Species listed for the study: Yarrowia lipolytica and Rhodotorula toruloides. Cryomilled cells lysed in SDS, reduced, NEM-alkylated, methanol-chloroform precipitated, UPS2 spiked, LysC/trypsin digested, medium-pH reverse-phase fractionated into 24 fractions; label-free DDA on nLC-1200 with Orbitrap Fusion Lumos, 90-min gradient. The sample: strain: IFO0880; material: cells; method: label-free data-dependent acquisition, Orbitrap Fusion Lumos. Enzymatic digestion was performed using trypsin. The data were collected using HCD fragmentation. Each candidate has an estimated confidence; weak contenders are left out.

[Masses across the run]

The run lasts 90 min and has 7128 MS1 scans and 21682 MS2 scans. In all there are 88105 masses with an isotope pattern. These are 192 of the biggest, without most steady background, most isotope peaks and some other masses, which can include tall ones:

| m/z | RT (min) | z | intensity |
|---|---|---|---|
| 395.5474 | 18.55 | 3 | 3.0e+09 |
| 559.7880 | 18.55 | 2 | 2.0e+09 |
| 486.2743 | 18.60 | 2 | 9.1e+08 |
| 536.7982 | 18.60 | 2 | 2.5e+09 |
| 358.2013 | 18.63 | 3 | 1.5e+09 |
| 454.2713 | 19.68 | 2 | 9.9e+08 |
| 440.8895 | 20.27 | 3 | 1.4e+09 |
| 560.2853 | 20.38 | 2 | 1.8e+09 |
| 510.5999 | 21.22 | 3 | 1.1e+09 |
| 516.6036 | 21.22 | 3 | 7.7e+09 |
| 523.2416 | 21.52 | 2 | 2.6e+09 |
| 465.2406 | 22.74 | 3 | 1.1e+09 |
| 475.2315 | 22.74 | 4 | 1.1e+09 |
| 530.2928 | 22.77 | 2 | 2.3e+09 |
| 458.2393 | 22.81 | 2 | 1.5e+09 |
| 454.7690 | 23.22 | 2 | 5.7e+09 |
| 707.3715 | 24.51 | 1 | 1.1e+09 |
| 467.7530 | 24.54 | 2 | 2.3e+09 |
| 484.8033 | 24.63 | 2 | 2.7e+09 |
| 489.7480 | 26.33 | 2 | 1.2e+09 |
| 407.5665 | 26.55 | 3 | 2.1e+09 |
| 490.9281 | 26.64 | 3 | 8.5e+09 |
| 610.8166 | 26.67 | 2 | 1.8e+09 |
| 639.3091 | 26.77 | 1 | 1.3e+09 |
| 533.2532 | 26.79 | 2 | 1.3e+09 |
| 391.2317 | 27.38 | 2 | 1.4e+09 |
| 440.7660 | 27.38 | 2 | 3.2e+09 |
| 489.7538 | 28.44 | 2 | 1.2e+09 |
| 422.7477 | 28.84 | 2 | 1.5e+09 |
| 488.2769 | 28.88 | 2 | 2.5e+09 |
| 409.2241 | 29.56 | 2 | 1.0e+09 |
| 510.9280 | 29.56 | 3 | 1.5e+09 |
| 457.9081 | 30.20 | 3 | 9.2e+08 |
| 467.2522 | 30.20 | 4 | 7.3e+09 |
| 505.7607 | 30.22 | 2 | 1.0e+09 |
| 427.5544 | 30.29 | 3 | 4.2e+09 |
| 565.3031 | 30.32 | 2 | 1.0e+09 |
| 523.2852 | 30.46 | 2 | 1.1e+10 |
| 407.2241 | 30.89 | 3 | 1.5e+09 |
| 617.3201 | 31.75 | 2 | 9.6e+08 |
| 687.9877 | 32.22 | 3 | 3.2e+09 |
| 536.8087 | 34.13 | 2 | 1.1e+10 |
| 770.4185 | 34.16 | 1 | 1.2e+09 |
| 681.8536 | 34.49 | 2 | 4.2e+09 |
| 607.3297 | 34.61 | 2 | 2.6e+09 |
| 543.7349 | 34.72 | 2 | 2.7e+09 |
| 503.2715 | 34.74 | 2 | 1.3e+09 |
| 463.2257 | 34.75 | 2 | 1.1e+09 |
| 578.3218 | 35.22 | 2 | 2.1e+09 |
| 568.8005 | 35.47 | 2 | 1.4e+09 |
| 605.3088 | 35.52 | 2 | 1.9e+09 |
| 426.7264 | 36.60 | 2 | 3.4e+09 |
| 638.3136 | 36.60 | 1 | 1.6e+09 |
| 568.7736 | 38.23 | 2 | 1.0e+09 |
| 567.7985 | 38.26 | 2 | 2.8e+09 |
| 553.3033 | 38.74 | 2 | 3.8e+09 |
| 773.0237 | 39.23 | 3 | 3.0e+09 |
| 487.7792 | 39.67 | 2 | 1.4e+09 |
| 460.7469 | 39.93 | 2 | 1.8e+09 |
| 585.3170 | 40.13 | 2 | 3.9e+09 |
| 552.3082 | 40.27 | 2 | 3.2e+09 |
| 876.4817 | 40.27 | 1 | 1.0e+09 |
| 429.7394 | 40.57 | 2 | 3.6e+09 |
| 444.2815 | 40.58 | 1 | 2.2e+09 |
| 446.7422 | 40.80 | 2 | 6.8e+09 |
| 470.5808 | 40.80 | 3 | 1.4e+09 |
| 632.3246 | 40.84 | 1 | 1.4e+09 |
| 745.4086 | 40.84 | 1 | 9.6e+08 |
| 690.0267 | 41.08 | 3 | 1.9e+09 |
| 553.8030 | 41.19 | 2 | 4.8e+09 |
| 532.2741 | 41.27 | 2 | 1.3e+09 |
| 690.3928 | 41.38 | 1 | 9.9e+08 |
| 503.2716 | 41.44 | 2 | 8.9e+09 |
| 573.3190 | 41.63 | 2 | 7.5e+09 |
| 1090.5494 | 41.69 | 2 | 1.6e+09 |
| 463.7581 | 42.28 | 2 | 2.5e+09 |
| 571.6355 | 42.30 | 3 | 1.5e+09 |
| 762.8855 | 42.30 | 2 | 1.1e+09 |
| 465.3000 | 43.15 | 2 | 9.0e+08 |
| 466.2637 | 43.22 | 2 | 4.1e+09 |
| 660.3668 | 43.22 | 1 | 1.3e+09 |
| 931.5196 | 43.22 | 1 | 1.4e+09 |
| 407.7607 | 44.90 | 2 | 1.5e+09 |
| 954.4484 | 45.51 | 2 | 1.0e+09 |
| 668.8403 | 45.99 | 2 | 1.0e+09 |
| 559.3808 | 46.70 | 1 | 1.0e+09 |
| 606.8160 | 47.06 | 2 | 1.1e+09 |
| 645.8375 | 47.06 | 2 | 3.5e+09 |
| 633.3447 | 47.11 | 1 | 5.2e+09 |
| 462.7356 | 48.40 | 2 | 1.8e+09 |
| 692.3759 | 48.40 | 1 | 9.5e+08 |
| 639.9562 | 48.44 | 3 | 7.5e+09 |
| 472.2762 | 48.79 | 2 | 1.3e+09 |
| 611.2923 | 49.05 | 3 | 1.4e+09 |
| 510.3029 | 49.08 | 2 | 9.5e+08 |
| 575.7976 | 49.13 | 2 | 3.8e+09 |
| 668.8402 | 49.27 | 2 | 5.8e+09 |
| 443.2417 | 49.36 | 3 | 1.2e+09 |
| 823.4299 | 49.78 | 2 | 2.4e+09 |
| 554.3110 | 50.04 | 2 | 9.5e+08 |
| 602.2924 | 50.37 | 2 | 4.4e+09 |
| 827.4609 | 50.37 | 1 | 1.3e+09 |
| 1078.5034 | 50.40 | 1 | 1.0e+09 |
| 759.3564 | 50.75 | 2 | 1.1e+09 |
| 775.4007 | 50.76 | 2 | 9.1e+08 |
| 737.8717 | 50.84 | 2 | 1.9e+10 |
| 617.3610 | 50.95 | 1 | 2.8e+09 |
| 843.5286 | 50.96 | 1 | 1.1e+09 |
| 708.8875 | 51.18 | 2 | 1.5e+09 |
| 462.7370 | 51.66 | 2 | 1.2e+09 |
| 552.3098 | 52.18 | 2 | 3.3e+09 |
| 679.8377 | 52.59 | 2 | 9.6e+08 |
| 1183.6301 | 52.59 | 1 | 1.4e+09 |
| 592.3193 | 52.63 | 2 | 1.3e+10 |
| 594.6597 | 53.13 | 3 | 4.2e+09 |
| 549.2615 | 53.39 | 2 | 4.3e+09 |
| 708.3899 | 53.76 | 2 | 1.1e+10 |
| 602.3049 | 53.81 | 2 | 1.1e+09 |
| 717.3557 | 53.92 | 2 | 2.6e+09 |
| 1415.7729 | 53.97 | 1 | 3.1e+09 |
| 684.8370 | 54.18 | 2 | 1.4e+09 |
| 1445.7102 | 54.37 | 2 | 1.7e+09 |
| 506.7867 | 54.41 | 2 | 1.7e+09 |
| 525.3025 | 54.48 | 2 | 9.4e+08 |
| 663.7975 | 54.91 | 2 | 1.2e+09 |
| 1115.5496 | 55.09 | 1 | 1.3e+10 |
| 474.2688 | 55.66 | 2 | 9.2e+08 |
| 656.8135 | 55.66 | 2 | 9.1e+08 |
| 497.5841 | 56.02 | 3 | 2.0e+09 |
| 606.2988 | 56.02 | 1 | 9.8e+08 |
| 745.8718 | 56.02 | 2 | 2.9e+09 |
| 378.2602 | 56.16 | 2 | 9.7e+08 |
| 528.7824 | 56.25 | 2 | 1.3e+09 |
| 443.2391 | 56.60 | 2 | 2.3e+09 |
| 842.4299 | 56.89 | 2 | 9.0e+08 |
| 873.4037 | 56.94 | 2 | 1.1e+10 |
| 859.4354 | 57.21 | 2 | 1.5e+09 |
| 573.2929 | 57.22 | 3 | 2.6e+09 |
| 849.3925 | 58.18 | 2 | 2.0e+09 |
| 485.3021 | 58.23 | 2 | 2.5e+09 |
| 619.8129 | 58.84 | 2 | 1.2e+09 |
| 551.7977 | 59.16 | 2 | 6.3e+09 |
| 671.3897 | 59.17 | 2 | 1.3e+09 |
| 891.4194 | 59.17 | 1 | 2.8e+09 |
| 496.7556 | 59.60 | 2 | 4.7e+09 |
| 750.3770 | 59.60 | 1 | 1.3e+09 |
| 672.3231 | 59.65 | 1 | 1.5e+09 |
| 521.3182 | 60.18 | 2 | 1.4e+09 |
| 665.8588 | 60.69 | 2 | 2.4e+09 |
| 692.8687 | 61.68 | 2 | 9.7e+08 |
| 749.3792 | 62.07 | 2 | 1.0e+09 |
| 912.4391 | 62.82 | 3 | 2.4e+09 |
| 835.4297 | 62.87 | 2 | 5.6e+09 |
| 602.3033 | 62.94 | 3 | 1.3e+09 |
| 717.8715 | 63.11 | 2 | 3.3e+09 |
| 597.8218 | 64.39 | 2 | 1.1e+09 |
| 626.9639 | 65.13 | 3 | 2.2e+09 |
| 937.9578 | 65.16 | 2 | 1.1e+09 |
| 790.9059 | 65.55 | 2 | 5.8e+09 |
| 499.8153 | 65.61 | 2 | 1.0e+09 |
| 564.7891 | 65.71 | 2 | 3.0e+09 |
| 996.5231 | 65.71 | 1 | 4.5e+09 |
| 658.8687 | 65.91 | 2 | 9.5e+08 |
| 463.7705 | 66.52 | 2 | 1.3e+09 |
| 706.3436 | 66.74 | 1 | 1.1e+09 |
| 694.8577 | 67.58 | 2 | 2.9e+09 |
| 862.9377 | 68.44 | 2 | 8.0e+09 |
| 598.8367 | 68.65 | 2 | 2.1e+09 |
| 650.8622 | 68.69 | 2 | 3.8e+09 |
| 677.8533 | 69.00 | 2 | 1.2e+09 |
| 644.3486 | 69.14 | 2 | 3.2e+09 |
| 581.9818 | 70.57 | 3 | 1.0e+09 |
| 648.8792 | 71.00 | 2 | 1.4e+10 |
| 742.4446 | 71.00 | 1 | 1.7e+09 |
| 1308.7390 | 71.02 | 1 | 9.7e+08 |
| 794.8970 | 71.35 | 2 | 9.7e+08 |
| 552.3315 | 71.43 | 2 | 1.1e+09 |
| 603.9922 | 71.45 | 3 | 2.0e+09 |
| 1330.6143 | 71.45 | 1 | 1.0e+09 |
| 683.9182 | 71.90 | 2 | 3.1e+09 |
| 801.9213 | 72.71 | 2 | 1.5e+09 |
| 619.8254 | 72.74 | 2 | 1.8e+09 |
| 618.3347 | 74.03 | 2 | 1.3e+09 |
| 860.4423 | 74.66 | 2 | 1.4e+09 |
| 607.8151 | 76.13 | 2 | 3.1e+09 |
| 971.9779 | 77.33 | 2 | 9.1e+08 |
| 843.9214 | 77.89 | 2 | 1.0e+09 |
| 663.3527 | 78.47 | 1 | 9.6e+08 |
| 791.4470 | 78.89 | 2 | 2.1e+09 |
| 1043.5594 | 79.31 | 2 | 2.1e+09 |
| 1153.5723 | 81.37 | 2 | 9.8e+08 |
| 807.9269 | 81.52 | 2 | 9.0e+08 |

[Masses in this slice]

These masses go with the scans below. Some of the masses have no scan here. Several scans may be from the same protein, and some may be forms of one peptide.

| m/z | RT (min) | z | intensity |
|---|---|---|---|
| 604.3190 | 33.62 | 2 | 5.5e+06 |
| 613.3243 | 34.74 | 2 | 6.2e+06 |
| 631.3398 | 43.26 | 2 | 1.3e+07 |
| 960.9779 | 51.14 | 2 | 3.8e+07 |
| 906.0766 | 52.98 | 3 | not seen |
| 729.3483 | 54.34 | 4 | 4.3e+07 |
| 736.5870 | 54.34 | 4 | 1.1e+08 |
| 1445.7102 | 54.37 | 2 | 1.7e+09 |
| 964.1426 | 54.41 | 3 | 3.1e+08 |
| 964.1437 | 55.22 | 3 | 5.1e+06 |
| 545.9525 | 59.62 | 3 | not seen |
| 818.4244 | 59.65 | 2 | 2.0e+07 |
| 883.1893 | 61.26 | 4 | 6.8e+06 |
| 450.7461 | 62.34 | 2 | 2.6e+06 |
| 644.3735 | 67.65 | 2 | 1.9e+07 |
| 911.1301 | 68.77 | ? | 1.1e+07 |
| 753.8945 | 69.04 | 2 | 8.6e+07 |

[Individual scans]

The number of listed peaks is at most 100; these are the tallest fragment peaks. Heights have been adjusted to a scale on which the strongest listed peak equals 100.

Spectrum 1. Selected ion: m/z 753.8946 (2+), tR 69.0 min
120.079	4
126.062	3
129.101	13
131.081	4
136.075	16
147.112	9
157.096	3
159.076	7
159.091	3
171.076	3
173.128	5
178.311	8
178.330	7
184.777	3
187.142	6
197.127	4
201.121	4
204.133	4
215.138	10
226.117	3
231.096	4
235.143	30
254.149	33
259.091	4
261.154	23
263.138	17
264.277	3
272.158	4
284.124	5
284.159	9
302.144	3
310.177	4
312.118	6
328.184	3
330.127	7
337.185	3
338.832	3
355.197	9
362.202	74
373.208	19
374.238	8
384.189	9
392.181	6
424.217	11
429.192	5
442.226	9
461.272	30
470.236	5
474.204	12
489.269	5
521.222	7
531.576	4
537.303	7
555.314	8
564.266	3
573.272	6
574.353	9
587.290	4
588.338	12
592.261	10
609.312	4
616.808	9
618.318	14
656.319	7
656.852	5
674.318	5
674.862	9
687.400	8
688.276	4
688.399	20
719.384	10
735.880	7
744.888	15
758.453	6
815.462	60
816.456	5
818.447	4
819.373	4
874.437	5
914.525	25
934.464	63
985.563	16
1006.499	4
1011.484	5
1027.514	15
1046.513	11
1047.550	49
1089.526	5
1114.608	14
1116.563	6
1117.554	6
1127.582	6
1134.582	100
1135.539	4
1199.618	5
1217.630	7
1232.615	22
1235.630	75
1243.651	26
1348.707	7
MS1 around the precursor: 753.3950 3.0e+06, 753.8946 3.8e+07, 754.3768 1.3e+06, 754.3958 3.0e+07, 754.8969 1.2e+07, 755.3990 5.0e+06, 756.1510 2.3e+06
Matched peaks:
147.11,y1
204.13,y2
374.24,y4
489.27,y5
588.34,y6
687.40,y7
815.46,y9
914.53,y10
985.56,y11
1114.61,y12
1243.65,y13
263.14,b2
392.18,b3
521.22,b4
592.26,b5
819.37,b8
129.10,y1-18
235.14,a2
564.27,a5
744.89,precursor-17^2
312.12,internal EEA-18
330.13,internal EEA
136.08,imm Y
688.40,y7 13C
First choice: YVEEAVGAVVDGLGK via the M+1 peak (confidence 98%)
Source protein: BY PROTMAP: gi|472582349|gb|EMS20041.1| regulator of nonsense transcripts 2 [Rhodosporidium toruloides NP11] gi|647400254|emb|CDR45549.1| RHTO0S11e01882g1_1 [Rhodosporidium toruloides] (FGENESH: predicted gene_3.66, A0A0K3C7R1)

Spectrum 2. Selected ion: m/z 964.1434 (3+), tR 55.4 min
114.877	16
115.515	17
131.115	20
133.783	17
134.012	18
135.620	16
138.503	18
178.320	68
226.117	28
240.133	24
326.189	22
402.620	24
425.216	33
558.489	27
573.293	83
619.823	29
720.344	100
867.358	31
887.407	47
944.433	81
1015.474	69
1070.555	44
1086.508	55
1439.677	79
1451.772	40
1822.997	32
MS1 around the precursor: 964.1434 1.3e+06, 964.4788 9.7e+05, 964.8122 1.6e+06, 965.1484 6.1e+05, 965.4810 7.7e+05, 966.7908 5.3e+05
Matched peaks:
573.29,y5
887.41,y9
944.43,y10
1015.47,y11
1086.51,y12
1439.68,y17
720.34,y17^2
1070.56,b12
1451.77,b17
226.12,internal GAP
240.13,internal APA
425.22,internal PGAGAA
First choice: ELLTNVGSGAGAPAAAAPGAGAAAGGDAAPAEEK (confidence 60%)
Source protein: 60S acidic ribosomal protein p1 (Rt10032_c08g3468, A0A511KGF2), if the peptide is right

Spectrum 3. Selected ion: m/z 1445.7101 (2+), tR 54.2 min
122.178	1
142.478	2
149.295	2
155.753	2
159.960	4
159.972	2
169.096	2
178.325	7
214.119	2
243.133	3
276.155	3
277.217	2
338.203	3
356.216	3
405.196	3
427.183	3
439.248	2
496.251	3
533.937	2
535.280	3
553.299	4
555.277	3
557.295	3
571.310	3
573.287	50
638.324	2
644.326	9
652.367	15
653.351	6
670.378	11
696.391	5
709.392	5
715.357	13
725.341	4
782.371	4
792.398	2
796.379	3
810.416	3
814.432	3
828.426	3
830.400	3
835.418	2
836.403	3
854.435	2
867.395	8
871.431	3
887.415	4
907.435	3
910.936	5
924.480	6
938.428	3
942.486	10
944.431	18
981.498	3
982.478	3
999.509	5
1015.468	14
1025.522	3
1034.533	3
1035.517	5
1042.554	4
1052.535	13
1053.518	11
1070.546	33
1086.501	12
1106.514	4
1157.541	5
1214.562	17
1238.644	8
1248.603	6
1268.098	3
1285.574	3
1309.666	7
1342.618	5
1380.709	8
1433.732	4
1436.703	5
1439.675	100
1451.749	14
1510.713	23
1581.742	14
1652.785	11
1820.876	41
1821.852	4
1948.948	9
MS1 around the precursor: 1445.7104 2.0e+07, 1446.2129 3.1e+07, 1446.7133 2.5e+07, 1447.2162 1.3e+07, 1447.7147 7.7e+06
Matched peaks:
276.16,y2
405.20,y3
573.29,y5
644.33,y6
715.36,y7
887.42,y9
944.43,y10
1015.47,y11
1086.50,y12
1157.54,y13
1214.56,y14
1342.62,y16
1439.68,y17
1510.71,y18
1581.74,y19
1652.79,y20
1820.88,y22
910.94,y22^2
1948.95,y24
1268.10,y31^2
243.13,b2
356.22,b3
571.31,b5
670.38,b6
814.43,b8
942.49,b10
999.51,b11
1070.55,b12
1238.64,b14
1309.67,b15
1380.71,b16
1451.75,b17
555.28,y5-18
782.37,y19-18^2
338.20,b3-18
439.25,b4-18
553.30,b5-18
652.37,b6-18
653.35,b6-17
709.39,b7-18
854.44,b9-17
924.48,b10-18
981.50,b11-18
982.48,b11-17
1052.54,b12-18
1053.52,b12-17
1433.73,b17-18
1042.55,a12
1436.70,precursor-18^2
169.10,internal AP
214.12,internal NV
427.18,internal PAEE
First choice: ELLTNVGSGAGAPAAAAPGAGAAAGGDAAPAEEK (confidence 99%)
Source protein: 60S acidic ribosomal protein p1 (Rt10032_c08g3468, A0A511KGF2)

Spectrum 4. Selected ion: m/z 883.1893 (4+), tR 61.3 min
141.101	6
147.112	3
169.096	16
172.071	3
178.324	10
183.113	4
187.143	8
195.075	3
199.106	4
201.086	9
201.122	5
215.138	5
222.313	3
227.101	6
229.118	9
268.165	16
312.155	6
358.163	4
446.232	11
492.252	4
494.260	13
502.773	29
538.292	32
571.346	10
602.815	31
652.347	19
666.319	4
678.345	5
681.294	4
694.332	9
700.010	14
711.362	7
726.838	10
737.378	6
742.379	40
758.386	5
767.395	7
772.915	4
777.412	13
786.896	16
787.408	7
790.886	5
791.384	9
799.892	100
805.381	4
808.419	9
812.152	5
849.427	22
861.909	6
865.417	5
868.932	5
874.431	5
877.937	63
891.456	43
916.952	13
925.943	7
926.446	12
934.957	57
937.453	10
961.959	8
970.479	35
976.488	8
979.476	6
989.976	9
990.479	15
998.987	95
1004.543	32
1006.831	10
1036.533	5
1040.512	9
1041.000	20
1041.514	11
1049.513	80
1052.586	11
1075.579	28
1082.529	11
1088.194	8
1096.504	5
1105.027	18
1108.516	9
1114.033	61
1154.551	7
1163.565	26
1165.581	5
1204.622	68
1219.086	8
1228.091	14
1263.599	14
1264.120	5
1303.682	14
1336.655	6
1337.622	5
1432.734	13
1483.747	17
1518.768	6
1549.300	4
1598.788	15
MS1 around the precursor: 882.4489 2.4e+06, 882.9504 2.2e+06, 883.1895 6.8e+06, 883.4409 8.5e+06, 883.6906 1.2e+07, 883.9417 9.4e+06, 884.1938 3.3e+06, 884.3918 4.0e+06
Matched peaks:
147.11,y1
571.35,y5
1052.59,y9
1483.75,y14
742.38,y14^2
1598.79,y15
799.89,y15^2
849.43,y16^2
877.94,y17^2
934.96,y18^2
970.48,y19^2
998.99,y20^2
1049.51,y21^2
700.01,y21^3
1114.03,y22^2
1163.57,y23^2
1228.09,y24^2
1263.60,y25^2
1088.19,y32^3
169.10,b2
268.17,b3
494.26,b5
678.35,b7
777.41,b8
891.46,b9
1004.54,b10
1075.58,b11
1204.62,b12
1303.68,b13
1432.73,b14
790.89,y15-18^2
791.38,y15-17^2
868.93,y17-18^2
925.94,y18-18^2
926.45,y18-17^2
961.96,y19-17^2
989.98,y20-18^2
990.48,y20-17^2
1040.51,y21-18^2
1041.00,y21-17^2
1105.03,y22-18^2
1154.55,y23-18^2
1219.09,y24-18^2
874.43,b9-17
141.10,a2
172.07,internal NG
199.11,internal PE-28
201.09,internal AE
201.12,internal EV-28
227.10,internal PE
229.12,internal EV
358.16,internal EVE
First choice: PAVPEPSVNLAEVETGANGVDGGSTEHSTRPLVDK (confidence 70%); APVPEPSVNLAEVETGANGVDGGSTEHSTRPLVDK (confidence 5%)

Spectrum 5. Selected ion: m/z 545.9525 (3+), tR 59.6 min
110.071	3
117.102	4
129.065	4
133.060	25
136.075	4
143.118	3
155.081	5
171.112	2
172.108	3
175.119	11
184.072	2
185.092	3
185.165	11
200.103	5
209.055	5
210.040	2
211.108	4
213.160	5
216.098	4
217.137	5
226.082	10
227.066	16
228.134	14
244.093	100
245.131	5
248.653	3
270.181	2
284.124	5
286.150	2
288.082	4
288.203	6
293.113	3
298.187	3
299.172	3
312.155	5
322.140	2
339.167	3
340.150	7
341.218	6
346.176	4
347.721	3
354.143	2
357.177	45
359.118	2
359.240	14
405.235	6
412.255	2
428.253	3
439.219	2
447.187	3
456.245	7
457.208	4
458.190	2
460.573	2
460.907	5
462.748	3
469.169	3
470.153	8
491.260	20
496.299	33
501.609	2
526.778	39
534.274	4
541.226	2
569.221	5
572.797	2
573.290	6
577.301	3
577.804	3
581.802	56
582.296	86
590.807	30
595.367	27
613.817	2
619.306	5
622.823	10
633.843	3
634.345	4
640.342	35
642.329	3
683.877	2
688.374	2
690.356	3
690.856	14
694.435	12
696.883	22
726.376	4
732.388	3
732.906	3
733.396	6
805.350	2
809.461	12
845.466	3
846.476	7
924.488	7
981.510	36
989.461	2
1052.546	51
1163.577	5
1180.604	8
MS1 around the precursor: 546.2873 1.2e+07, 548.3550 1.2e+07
Matched peaks:
175.12,y1
288.20,y2
359.24,y3
496.30,y4
248.65,y4^2
595.37,y5
298.19,y5^2
694.44,y6
347.72,y6^2
809.46,y7
405.24,y7^2
924.49,y8
462.75,y8^2
981.51,y9
491.26,y9^2
1052.55,y10
526.78,y10^2
1180.60,y11
590.81,y11^2
640.34,y12^2
696.88,y13^2
244.09,b2
357.18,b3
456.25,b4
1163.58,y11-17
581.80,y11-18^2
582.30,y11-17^2
688.37,y13-17^2
226.08,b2-18
227.07,b2-17
339.17,b3-18
340.15,b3-17
439.22,b4-17
216.10,a2
428.25,a4
129.07,internal AG
172.11,internal QA-28
185.17,internal LV-28
200.10,internal QA
213.16,internal LV
228.13,internal VQ
288.08,internal GDD
299.17,internal VQA
341.22,internal QLV
359.12,internal AGDD
412.26,internal LVQA
110.07,imm H
First choice: DQLVQAGDDVVHAIR (confidence 99%)
Source protein: BY PROTMAP: gi|472581657|gb|EMS19380.1| cell division control protein Cdc25 [Rhodosporidium toruloides NP11] gi|647398380|emb|CDR42239.1| RHTO0S06e11364g1_1 [Rhodosporidium toruloides] (FGENESH: predicted gene_3.636, A0A0K3C9C3)

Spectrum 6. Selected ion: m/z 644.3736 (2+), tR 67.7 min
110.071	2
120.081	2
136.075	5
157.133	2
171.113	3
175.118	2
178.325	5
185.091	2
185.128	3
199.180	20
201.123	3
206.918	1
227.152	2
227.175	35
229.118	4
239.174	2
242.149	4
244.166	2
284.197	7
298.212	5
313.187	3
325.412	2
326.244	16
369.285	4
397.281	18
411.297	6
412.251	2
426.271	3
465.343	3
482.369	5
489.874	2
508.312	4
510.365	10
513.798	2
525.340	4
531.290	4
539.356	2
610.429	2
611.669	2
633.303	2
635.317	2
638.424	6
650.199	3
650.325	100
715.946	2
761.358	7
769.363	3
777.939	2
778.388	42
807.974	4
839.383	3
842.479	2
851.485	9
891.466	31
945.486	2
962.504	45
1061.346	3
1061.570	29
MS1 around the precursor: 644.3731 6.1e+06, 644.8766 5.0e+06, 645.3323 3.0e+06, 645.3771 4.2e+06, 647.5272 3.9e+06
Matched peaks:
175.12,y1
650.33,y6
778.39,y7
891.47,y8
962.50,y9
1061.57,y10
531.29,y10^2
227.18,b2
326.24,b3
397.28,b4
510.37,b5
638.42,b6
633.30,y6-17
761.36,y7-17
945.49,y9-17
199.18,a2
369.29,a4
482.37,a5
610.43,a6
157.13,internal AL-28
171.11,internal VA
185.09,internal PS
185.13,internal AL
242.15,internal LQ
284.20,internal LVA
313.19,internal ALQ
120.08,imm F
First choice: LLVALQPSGFSR (confidence 99%)
Source protein: BY PROTMAP: gi|472581657|gb|EMS19380.1| cell division control protein Cdc25 [Rhodosporidium toruloides NP11] gi|647398380|emb|CDR42239.1| RHTO0S06e11364g1_1 [Rhodosporidium toruloides] (FGENESH: predicted gene_3.636, A0A0K3C9C3)

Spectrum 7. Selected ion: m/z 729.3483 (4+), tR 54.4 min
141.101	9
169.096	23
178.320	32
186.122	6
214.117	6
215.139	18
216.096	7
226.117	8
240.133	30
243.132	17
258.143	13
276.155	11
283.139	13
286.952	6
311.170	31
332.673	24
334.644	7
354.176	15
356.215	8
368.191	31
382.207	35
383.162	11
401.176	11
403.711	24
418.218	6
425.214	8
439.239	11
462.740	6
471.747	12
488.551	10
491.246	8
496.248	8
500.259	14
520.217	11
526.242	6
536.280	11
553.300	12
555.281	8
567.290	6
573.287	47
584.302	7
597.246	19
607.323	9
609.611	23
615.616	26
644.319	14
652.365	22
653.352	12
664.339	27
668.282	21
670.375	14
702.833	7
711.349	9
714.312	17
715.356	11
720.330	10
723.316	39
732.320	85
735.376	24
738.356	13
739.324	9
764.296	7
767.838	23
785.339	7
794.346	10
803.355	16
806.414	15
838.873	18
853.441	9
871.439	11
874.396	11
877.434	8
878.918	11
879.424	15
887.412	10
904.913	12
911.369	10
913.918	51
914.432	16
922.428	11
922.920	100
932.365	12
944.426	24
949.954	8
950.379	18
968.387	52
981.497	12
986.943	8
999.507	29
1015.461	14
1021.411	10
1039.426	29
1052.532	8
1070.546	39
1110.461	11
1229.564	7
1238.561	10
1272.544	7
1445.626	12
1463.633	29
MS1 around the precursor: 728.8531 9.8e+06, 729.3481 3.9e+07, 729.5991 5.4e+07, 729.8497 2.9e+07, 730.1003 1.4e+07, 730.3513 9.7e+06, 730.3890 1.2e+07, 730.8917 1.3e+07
Relative to scan 3, the neutral mass is about 23.96 Da heavier. The peaks in common include scan 3's b2, b3, b6, b11, b12 and y2. Moved by the same mass: scan 3's y5 to 597.25, y6 to 668.28, y7 to 739.32, y9 to 911.37, y10 to 968.39.
Matched peaks:
276.16,y2
597.25,y5
668.28,y6
334.64,y6^2
739.32,y7
911.37,y9
968.39,y10
1039.43,y11
520.22,y11^2
1110.46,y12
1463.63,y17
732.32,y17^2
767.84,y18^2
803.36,y19^2
838.87,y20^2
874.40,y21^2
922.92,y22^2
986.94,y24^2
1229.56,y30^2
243.13,b2
356.22,b3
670.38,b6
999.51,b11
1070.55,b12
258.14,y2-18
950.38,y10-18
1021.41,y11-18
1445.63,y17-18
723.32,y17-18^2
794.35,y19-18^2
913.92,y22-18^2
553.30,b5-18
652.37,b6-18
653.35,b6-17
853.44,b9-18
981.50,b11-18
1052.53,b12-18
215.14,a2
141.10,internal AP-28
169.10,internal AP
186.12,internal NV-28
214.12,internal NV
216.10,internal TN
226.12,internal GAP
240.13,internal APA
283.14,internal PGAG
311.17,internal APAA
354.18,internal PGAGA
382.21,internal PAAAA
425.21,internal PGAGAA
First choice: ELLTNVGSGAGAPAAAAPGAGAAAGGDAAPAEEK plus an aluminium ion in place of three protons (+23.958 Da), site not determined (confidence 90%)
Source protein: 60S acidic ribosomal protein p1 (Rt10032_c08g3468, A0A511KGF2)

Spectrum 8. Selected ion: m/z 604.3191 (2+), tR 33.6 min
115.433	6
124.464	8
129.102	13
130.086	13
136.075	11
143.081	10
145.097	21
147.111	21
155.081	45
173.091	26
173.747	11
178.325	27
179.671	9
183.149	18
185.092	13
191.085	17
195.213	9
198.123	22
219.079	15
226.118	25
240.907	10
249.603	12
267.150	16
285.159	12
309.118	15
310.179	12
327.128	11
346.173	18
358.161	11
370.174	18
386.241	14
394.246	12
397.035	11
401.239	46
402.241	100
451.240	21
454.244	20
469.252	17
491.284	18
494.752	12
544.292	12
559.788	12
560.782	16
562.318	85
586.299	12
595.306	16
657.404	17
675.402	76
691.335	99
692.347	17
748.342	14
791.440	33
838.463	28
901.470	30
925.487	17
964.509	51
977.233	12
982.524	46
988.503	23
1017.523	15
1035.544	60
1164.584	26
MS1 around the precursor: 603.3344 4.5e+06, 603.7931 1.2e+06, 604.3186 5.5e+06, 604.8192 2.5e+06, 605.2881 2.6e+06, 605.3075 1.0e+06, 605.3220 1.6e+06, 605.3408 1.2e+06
Matched peaks:
147.11,y1
491.28,y5
562.32,y6
675.40,y7
838.46,y8
454.24,y9^2
964.51,y10
1035.54,y11
173.09,b2
370.17,b5
129.10,y1-18
130.09,y1-17
386.24,y4-18
1017.52,y11-18
559.79,y12-18^2
155.08,b2-18
226.12,b3-18
145.10,a2
595.31,precursor-18^2
346.17,internal S(-h2o)YI
136.08,imm Y
First choice: ATAGS(-h2o)YIASGTVK (confidence 65%)
Source protein: Proteasome subunit beta (AAT19DRAFT_9115, A0A2T0AJ44), if the peptide is right

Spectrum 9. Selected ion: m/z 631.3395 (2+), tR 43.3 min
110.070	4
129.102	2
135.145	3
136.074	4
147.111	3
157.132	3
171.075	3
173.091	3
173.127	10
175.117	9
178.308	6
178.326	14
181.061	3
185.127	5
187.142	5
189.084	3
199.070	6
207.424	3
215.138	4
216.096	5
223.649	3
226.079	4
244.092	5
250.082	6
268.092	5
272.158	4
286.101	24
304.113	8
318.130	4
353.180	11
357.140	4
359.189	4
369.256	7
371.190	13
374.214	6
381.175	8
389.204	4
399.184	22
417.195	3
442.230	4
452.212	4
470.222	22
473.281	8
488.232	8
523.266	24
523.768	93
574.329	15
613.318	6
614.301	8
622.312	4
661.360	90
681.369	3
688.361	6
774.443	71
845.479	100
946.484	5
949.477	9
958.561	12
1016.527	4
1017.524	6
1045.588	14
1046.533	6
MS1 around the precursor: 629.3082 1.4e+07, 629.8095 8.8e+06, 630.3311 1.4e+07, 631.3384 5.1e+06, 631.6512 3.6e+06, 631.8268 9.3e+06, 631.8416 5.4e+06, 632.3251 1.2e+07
Matched peaks:
175.12,y1
374.21,y3
473.28,y4
574.33,y5
661.36,y6
774.44,y7
845.48,y8
958.56,y9
1045.59,y10
304.11,b3
417.20,b4
488.23,b5
199.07,b2-18
286.10,b3-18
399.18,b4-18
470.22,b5-18
189.08,a2
389.20,a4
157.13,internal IA-28
185.13,internal IA
272.16,internal SIA
359.19,internal SSIA
First choice: ESSIAISTVAQR (confidence 99%)
Source protein: BY PROTMAP: gi|472582349|gb|EMS20041.1| regulator of nonsense transcripts 2 [Rhodosporidium toruloides NP11] gi|647400254|emb|CDR45549.1| RHTO0S11e01882g1_1 [Rhodosporidium toruloides] (FGENESH: predicted gene_3.66, A0A0K3C7R1)

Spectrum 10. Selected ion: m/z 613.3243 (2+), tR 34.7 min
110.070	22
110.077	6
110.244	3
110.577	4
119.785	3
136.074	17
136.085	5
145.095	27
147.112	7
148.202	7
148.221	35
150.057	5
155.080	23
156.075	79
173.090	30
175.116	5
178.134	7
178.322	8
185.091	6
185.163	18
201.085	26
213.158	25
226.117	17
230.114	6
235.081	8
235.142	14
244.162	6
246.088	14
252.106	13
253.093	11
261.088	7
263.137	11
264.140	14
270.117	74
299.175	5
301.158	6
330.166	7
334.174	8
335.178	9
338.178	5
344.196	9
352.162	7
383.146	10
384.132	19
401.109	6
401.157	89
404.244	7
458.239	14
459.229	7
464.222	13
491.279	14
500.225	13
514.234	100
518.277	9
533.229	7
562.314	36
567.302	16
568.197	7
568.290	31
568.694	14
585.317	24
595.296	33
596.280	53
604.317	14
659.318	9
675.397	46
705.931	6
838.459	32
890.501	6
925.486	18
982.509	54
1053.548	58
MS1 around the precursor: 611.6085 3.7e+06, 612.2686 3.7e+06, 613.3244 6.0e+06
Matched peaks:
147.11,y1
404.24,y4
491.28,y5
562.31,y6
675.40,y7
838.46,y8
925.49,y9
982.51,y10
1053.55,y11
173.09,b2
518.28,y11-18^2
155.08,b2-18
226.12,b3-18
533.23,b6-18
145.10,a2
604.32,precursor-18^2
136.07,imm Y
First choice: ATAGSYIASGTVK (confidence 99%)
Source protein: Proteasome subunit beta (AAT19DRAFT_9115, A0A2T0AJ44)

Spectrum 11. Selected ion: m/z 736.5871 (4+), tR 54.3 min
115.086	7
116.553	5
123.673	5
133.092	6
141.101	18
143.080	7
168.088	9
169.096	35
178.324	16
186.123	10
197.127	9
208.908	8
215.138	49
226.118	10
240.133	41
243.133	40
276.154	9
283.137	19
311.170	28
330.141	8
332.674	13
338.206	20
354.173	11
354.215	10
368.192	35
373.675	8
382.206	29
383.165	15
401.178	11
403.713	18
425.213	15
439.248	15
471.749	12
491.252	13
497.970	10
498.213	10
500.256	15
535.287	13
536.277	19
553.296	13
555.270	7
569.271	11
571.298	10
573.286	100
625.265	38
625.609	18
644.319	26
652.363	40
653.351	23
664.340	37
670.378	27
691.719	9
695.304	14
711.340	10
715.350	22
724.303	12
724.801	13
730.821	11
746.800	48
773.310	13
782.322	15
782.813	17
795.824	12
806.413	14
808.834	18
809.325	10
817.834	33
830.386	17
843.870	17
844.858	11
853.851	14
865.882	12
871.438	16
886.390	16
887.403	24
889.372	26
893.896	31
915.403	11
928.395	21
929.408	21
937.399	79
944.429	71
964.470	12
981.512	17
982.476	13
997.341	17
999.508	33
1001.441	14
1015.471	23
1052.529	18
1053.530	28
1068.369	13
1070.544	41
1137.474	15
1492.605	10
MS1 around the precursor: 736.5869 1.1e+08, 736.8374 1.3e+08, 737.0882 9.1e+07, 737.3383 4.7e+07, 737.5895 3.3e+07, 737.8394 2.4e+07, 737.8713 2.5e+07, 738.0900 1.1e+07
Matched peaks: no assignments
First choice: unassigned

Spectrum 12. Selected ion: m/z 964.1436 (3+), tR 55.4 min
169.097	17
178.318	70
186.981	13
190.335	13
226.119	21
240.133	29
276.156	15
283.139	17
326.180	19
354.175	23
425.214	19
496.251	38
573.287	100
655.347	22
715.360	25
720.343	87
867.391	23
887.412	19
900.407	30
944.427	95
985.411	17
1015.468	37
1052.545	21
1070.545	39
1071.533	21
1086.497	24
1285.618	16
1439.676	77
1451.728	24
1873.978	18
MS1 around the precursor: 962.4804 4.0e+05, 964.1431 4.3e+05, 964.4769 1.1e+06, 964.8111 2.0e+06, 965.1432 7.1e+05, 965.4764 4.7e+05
The same neutral mass as scan 3, in a different charge state. Shared peaks include scan 3's y2, y5, y7, y9, y10, y11, y12 and y17.
Matched peaks:
276.16,y2
573.29,y5
715.36,y7
887.41,y9
944.43,y10
1015.47,y11
1086.50,y12
1285.62,y15
1439.68,y17
720.34,y17^2
1070.55,b12
1451.73,b17
1052.55,b12-18
169.10,internal AP
226.12,internal GAP
240.13,internal APA
283.14,internal PGAG
354.18,internal PGAGA
425.21,internal PGAGAA
First choice: ELLTNVGSGAGAPAAAAPGAGAAAGGDAAPAEEK (confidence 90%)
Source protein: 60S acidic ribosomal protein p1 (Rt10032_c08g3468, A0A511KGF2)

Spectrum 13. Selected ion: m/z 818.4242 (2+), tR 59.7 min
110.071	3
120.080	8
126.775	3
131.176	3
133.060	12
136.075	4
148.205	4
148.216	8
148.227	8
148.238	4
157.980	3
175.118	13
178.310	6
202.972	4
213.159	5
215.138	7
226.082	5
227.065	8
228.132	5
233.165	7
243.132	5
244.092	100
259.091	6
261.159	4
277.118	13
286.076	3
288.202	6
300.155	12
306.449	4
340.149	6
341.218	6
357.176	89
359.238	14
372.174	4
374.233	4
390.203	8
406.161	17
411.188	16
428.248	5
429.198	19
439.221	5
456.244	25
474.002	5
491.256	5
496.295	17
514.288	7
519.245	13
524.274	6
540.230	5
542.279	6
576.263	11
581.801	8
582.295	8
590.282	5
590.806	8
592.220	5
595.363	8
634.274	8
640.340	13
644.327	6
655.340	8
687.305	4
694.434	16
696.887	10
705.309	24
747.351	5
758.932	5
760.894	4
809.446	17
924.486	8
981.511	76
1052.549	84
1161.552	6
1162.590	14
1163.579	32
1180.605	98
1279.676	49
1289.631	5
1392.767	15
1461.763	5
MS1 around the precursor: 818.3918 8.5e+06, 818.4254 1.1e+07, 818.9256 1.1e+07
Same neutral mass as scan 5, at another charge and at about the same time. The peaks in common include that scan's y8, y9, y9^2, y10, y11, y11^2, y12^2 and y13^2.
Matched peaks:
175.12,y1
288.20,y2
359.24,y3
496.30,y4
595.36,y5
694.43,y6
924.49,y8
981.51,y9
491.26,y9^2
1052.55,y10
1180.61,y11
590.81,y11^2
1279.68,y12
640.34,y12^2
1392.77,y13
696.89,y13^2
244.09,b2
357.18,b3
456.24,b4
655.34,b6
1162.59,y11-18
1163.58,y11-17
581.80,y11-18^2
582.30,y11-17^2
226.08,b2-18
227.07,b2-17
340.15,b3-17
439.22,b4-17
428.25,a4
213.16,internal LV
228.13,internal VQ
341.22,internal QLV
429.20,internal DDVV
110.07,imm H
First choice: DQLVQAGDDVVHAIR (confidence 99%)
Source protein: BY PROTMAP: gi|472581657|gb|EMS19380.1| cell division control protein Cdc25 [Rhodosporidium toruloides NP11] gi|647398380|emb|CDR42239.1| RHTO0S06e11364g1_1 [Rhodosporidium toruloides] (FGENESH: predicted gene_3.636, A0A0K3C9C3)

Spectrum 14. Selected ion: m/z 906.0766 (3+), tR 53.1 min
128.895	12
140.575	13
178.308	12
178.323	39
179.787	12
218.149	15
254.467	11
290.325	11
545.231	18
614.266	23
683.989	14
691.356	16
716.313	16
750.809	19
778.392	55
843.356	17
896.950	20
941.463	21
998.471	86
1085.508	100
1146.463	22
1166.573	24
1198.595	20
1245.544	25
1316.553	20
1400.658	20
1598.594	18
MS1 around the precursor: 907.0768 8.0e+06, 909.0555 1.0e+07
Matched peaks:
218.15,y2
691.36,y7
778.39,y8
941.46,y9
998.47,y10
1085.51,y11
1198.60,y12
1400.66,y14
545.23,b5
843.36,b8
1146.46,b11
1245.54,b12
1316.55,b13
716.31,b14^2
614.27,b12-18^2
750.81,b15-18^2
First choice: ADDSRPNSTDSVADSLSGYSASVSEAK (confidence 99%)
Source protein: BY PROTMAP: gi|472581657|gb|EMS19380.1| cell division control protein Cdc25 [Rhodosporidium toruloides NP11] gi|647398380|emb|CDR42239.1| RHTO0S06e11364g1_1 [Rhodosporidium toruloides] (FGENESH: predicted gene_3.636, A0A0K3C9C3)

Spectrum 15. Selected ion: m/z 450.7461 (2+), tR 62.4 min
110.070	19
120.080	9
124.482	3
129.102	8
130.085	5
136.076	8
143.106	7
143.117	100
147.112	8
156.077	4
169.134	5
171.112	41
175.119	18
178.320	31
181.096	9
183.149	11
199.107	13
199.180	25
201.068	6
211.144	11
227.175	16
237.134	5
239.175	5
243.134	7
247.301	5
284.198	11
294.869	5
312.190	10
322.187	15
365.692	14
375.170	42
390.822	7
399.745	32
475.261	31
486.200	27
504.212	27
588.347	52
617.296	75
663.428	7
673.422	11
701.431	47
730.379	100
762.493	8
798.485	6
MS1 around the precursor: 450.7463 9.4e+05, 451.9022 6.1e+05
Matched peaks:
147.11,y1
375.17,y2
504.21,y3
617.30,y4
730.38,y5
365.69,y5^2
171.11,b2
284.20,b3
129.10,y1-18
130.09,y1-17
486.20,y3-18
143.12,a2
199.18,internal LL-28
227.18,internal LL
243.13,internal LE
First choice: GLLLEC(nem)K (confidence 85%)
Source protein: ER membrane protein complex subunit 2 (FGENESH: predicted gene_12.76, A0A0K3CNK8)

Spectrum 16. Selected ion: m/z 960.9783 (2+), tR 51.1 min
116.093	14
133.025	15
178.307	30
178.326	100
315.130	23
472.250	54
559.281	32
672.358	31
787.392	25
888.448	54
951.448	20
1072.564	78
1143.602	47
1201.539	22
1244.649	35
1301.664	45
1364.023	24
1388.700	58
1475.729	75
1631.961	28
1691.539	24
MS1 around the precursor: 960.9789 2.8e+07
Matched peaks:
472.25,y4
559.28,y5
672.36,y6
787.39,y7
888.45,y8
1072.56,y10
1143.60,y11
1244.65,y12
1301.66,y13
1388.70,y14
1475.73,y15
First choice: LSSSASSGTAIATDLSPEAR (confidence 99%)
Source protein: FGENESH: predicted gene_5.623 protein (FGENESH: predicted gene_5.623, A0A0K3CF63)

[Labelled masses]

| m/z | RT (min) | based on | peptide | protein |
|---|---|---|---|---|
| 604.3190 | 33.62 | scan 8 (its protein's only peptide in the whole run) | ATAGS(-h2o)YIASGTVK (uncertain) | Proteasome subunit beta (A0A2T0AJ44), if the peptide is right (rests on one peptide) |
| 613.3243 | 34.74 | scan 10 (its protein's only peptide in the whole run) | ATAGSYIASGTVK | Proteasome subunit beta (A0A2T0AJ44) (rests on one peptide) |
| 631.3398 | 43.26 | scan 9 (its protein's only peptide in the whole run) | ESSIAISTVAQR | BY PROTMAP: gi|472582349|gb|EMS20041.1| regulator of nonsense transcripts 2 [Rhodosporidium toruloides NP11] gi|647400254|emb|CDR45549.1| RHTO0S11e01882g1_1 [Rhodosporidium toruloides] (A0A0K3C7R1) (rests on one peptide) |
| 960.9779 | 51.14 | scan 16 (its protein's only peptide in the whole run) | LSSSASSGTAIATDLSPEAR | FGENESH: predicted gene_5.623 protein (A0A0K3CF63) (rests on one peptide) |
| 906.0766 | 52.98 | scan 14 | ADDSRPNSTDSVADSLSGYSASVSEAK | BY PROTMAP: gi|472581657|gb|EMS19380.1| cell division control protein Cdc25 [Rhodosporidium toruloides NP11] gi|647398380|emb|CDR42239.1| RHTO0S06e11364g1_1 [Rhodosporidium toruloides] (A0A0K3C9C3) |
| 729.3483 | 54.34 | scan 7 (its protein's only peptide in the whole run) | ELLTNVGSGAGAPAAAAPGAGAAAGGDAAPAEEK + an aluminium ion in place of three protons (+23.958 Da) (site open) | 60S acidic ribosomal protein p1 (A0A511KGF2) (rests on one peptide) |
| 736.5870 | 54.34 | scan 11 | unknown | - |
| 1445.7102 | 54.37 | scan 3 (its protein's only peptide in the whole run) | ELLTNVGSGAGAPAAAAPGAGAAAGGDAAPAEEK | 60S acidic ribosomal protein p1 (A0A511KGF2) (rests on one peptide) |
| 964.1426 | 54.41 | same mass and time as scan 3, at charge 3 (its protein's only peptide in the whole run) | ELLTNVGSGAGAPAAAAPGAGAAAGGDAAPAEEK | 60S acidic ribosomal protein p1 (A0A511KGF2) (rests on one peptide) |
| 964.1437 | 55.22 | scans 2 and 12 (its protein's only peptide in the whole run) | ELLTNVGSGAGAPAAAAPGAGAAAGGDAAPAEEK | 60S acidic ribosomal protein p1 (A0A511KGF2) (rests on one peptide) |
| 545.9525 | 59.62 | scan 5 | DQLVQAGDDVVHAIR | BY PROTMAP: gi|472581657|gb|EMS19380.1| cell division control protein Cdc25 [Rhodosporidium toruloides NP11] gi|647398380|emb|CDR42239.1| RHTO0S06e11364g1_1 [Rhodosporidium toruloides] (A0A0K3C9C3) |
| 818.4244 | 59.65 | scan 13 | DQLVQAGDDVVHAIR | BY PROTMAP: gi|472581657|gb|EMS19380.1| cell division control protein Cdc25 [Rhodosporidium toruloides NP11] gi|647398380|emb|CDR42239.1| RHTO0S06e11364g1_1 [Rhodosporidium toruloides] (A0A0K3C9C3) |
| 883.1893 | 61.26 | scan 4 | PAVPEPSVNLAEVETGANGVDGGSTEHSTRPLVDK (uncertain) | - |
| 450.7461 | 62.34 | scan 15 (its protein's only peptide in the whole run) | GLLLEC(nem)K | ER membrane protein complex subunit 2 (A0A0K3CNK8) (rests on one peptide) |
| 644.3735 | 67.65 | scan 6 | LLVALQPSGFSR | BY PROTMAP: gi|472581657|gb|EMS19380.1| cell division control protein Cdc25 [Rhodosporidium toruloides NP11] gi|647398380|emb|CDR42239.1| RHTO0S06e11364g1_1 [Rhodosporidium toruloides] (A0A0K3C9C3) |
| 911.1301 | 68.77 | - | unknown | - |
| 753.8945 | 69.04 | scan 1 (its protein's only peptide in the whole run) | YVEEAVGAVVDGLGK via the M+1 peak | BY PROTMAP: gi|472582349|gb|EMS20041.1| regulator of nonsense transcripts 2 [Rhodosporidium toruloides NP11] gi|647400254|emb|CDR45549.1| RHTO0S11e01882g1_1 [Rhodosporidium toruloides] (A0A0K3C7R1) (rests on one peptide) |

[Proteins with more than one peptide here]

- Scans 1 and 9: 2 peptides of BY PROTMAP: gi|472582349|gb|EMS20041.1| regulator of nonsense transcripts 2 [Rhodosporidium toruloides NP11] gi|647400254|emb|CDR45549.1| RHTO0S11e01882g1_1 [Rhodosporidium toruloides] (FGENESH: predicted gene_3.66, A0A0K3C7R1). These scans cover residues 84-98 and 1052-1063 of its 1120 residues.
- Scans 5, 6, 13 and 14: 3 peptides of BY PROTMAP: gi|472581657|gb|EMS19380.1| cell division control protein Cdc25 [Rhodosporidium toruloides NP11] gi|647398380|emb|CDR42239.1| RHTO0S06e11364g1_1 [Rhodosporidium toruloides] (FGENESH: predicted gene_3.636, A0A0K3C9C3). These scans cover residues 434-448, 736-762 and 782-793 of its 1489 residues.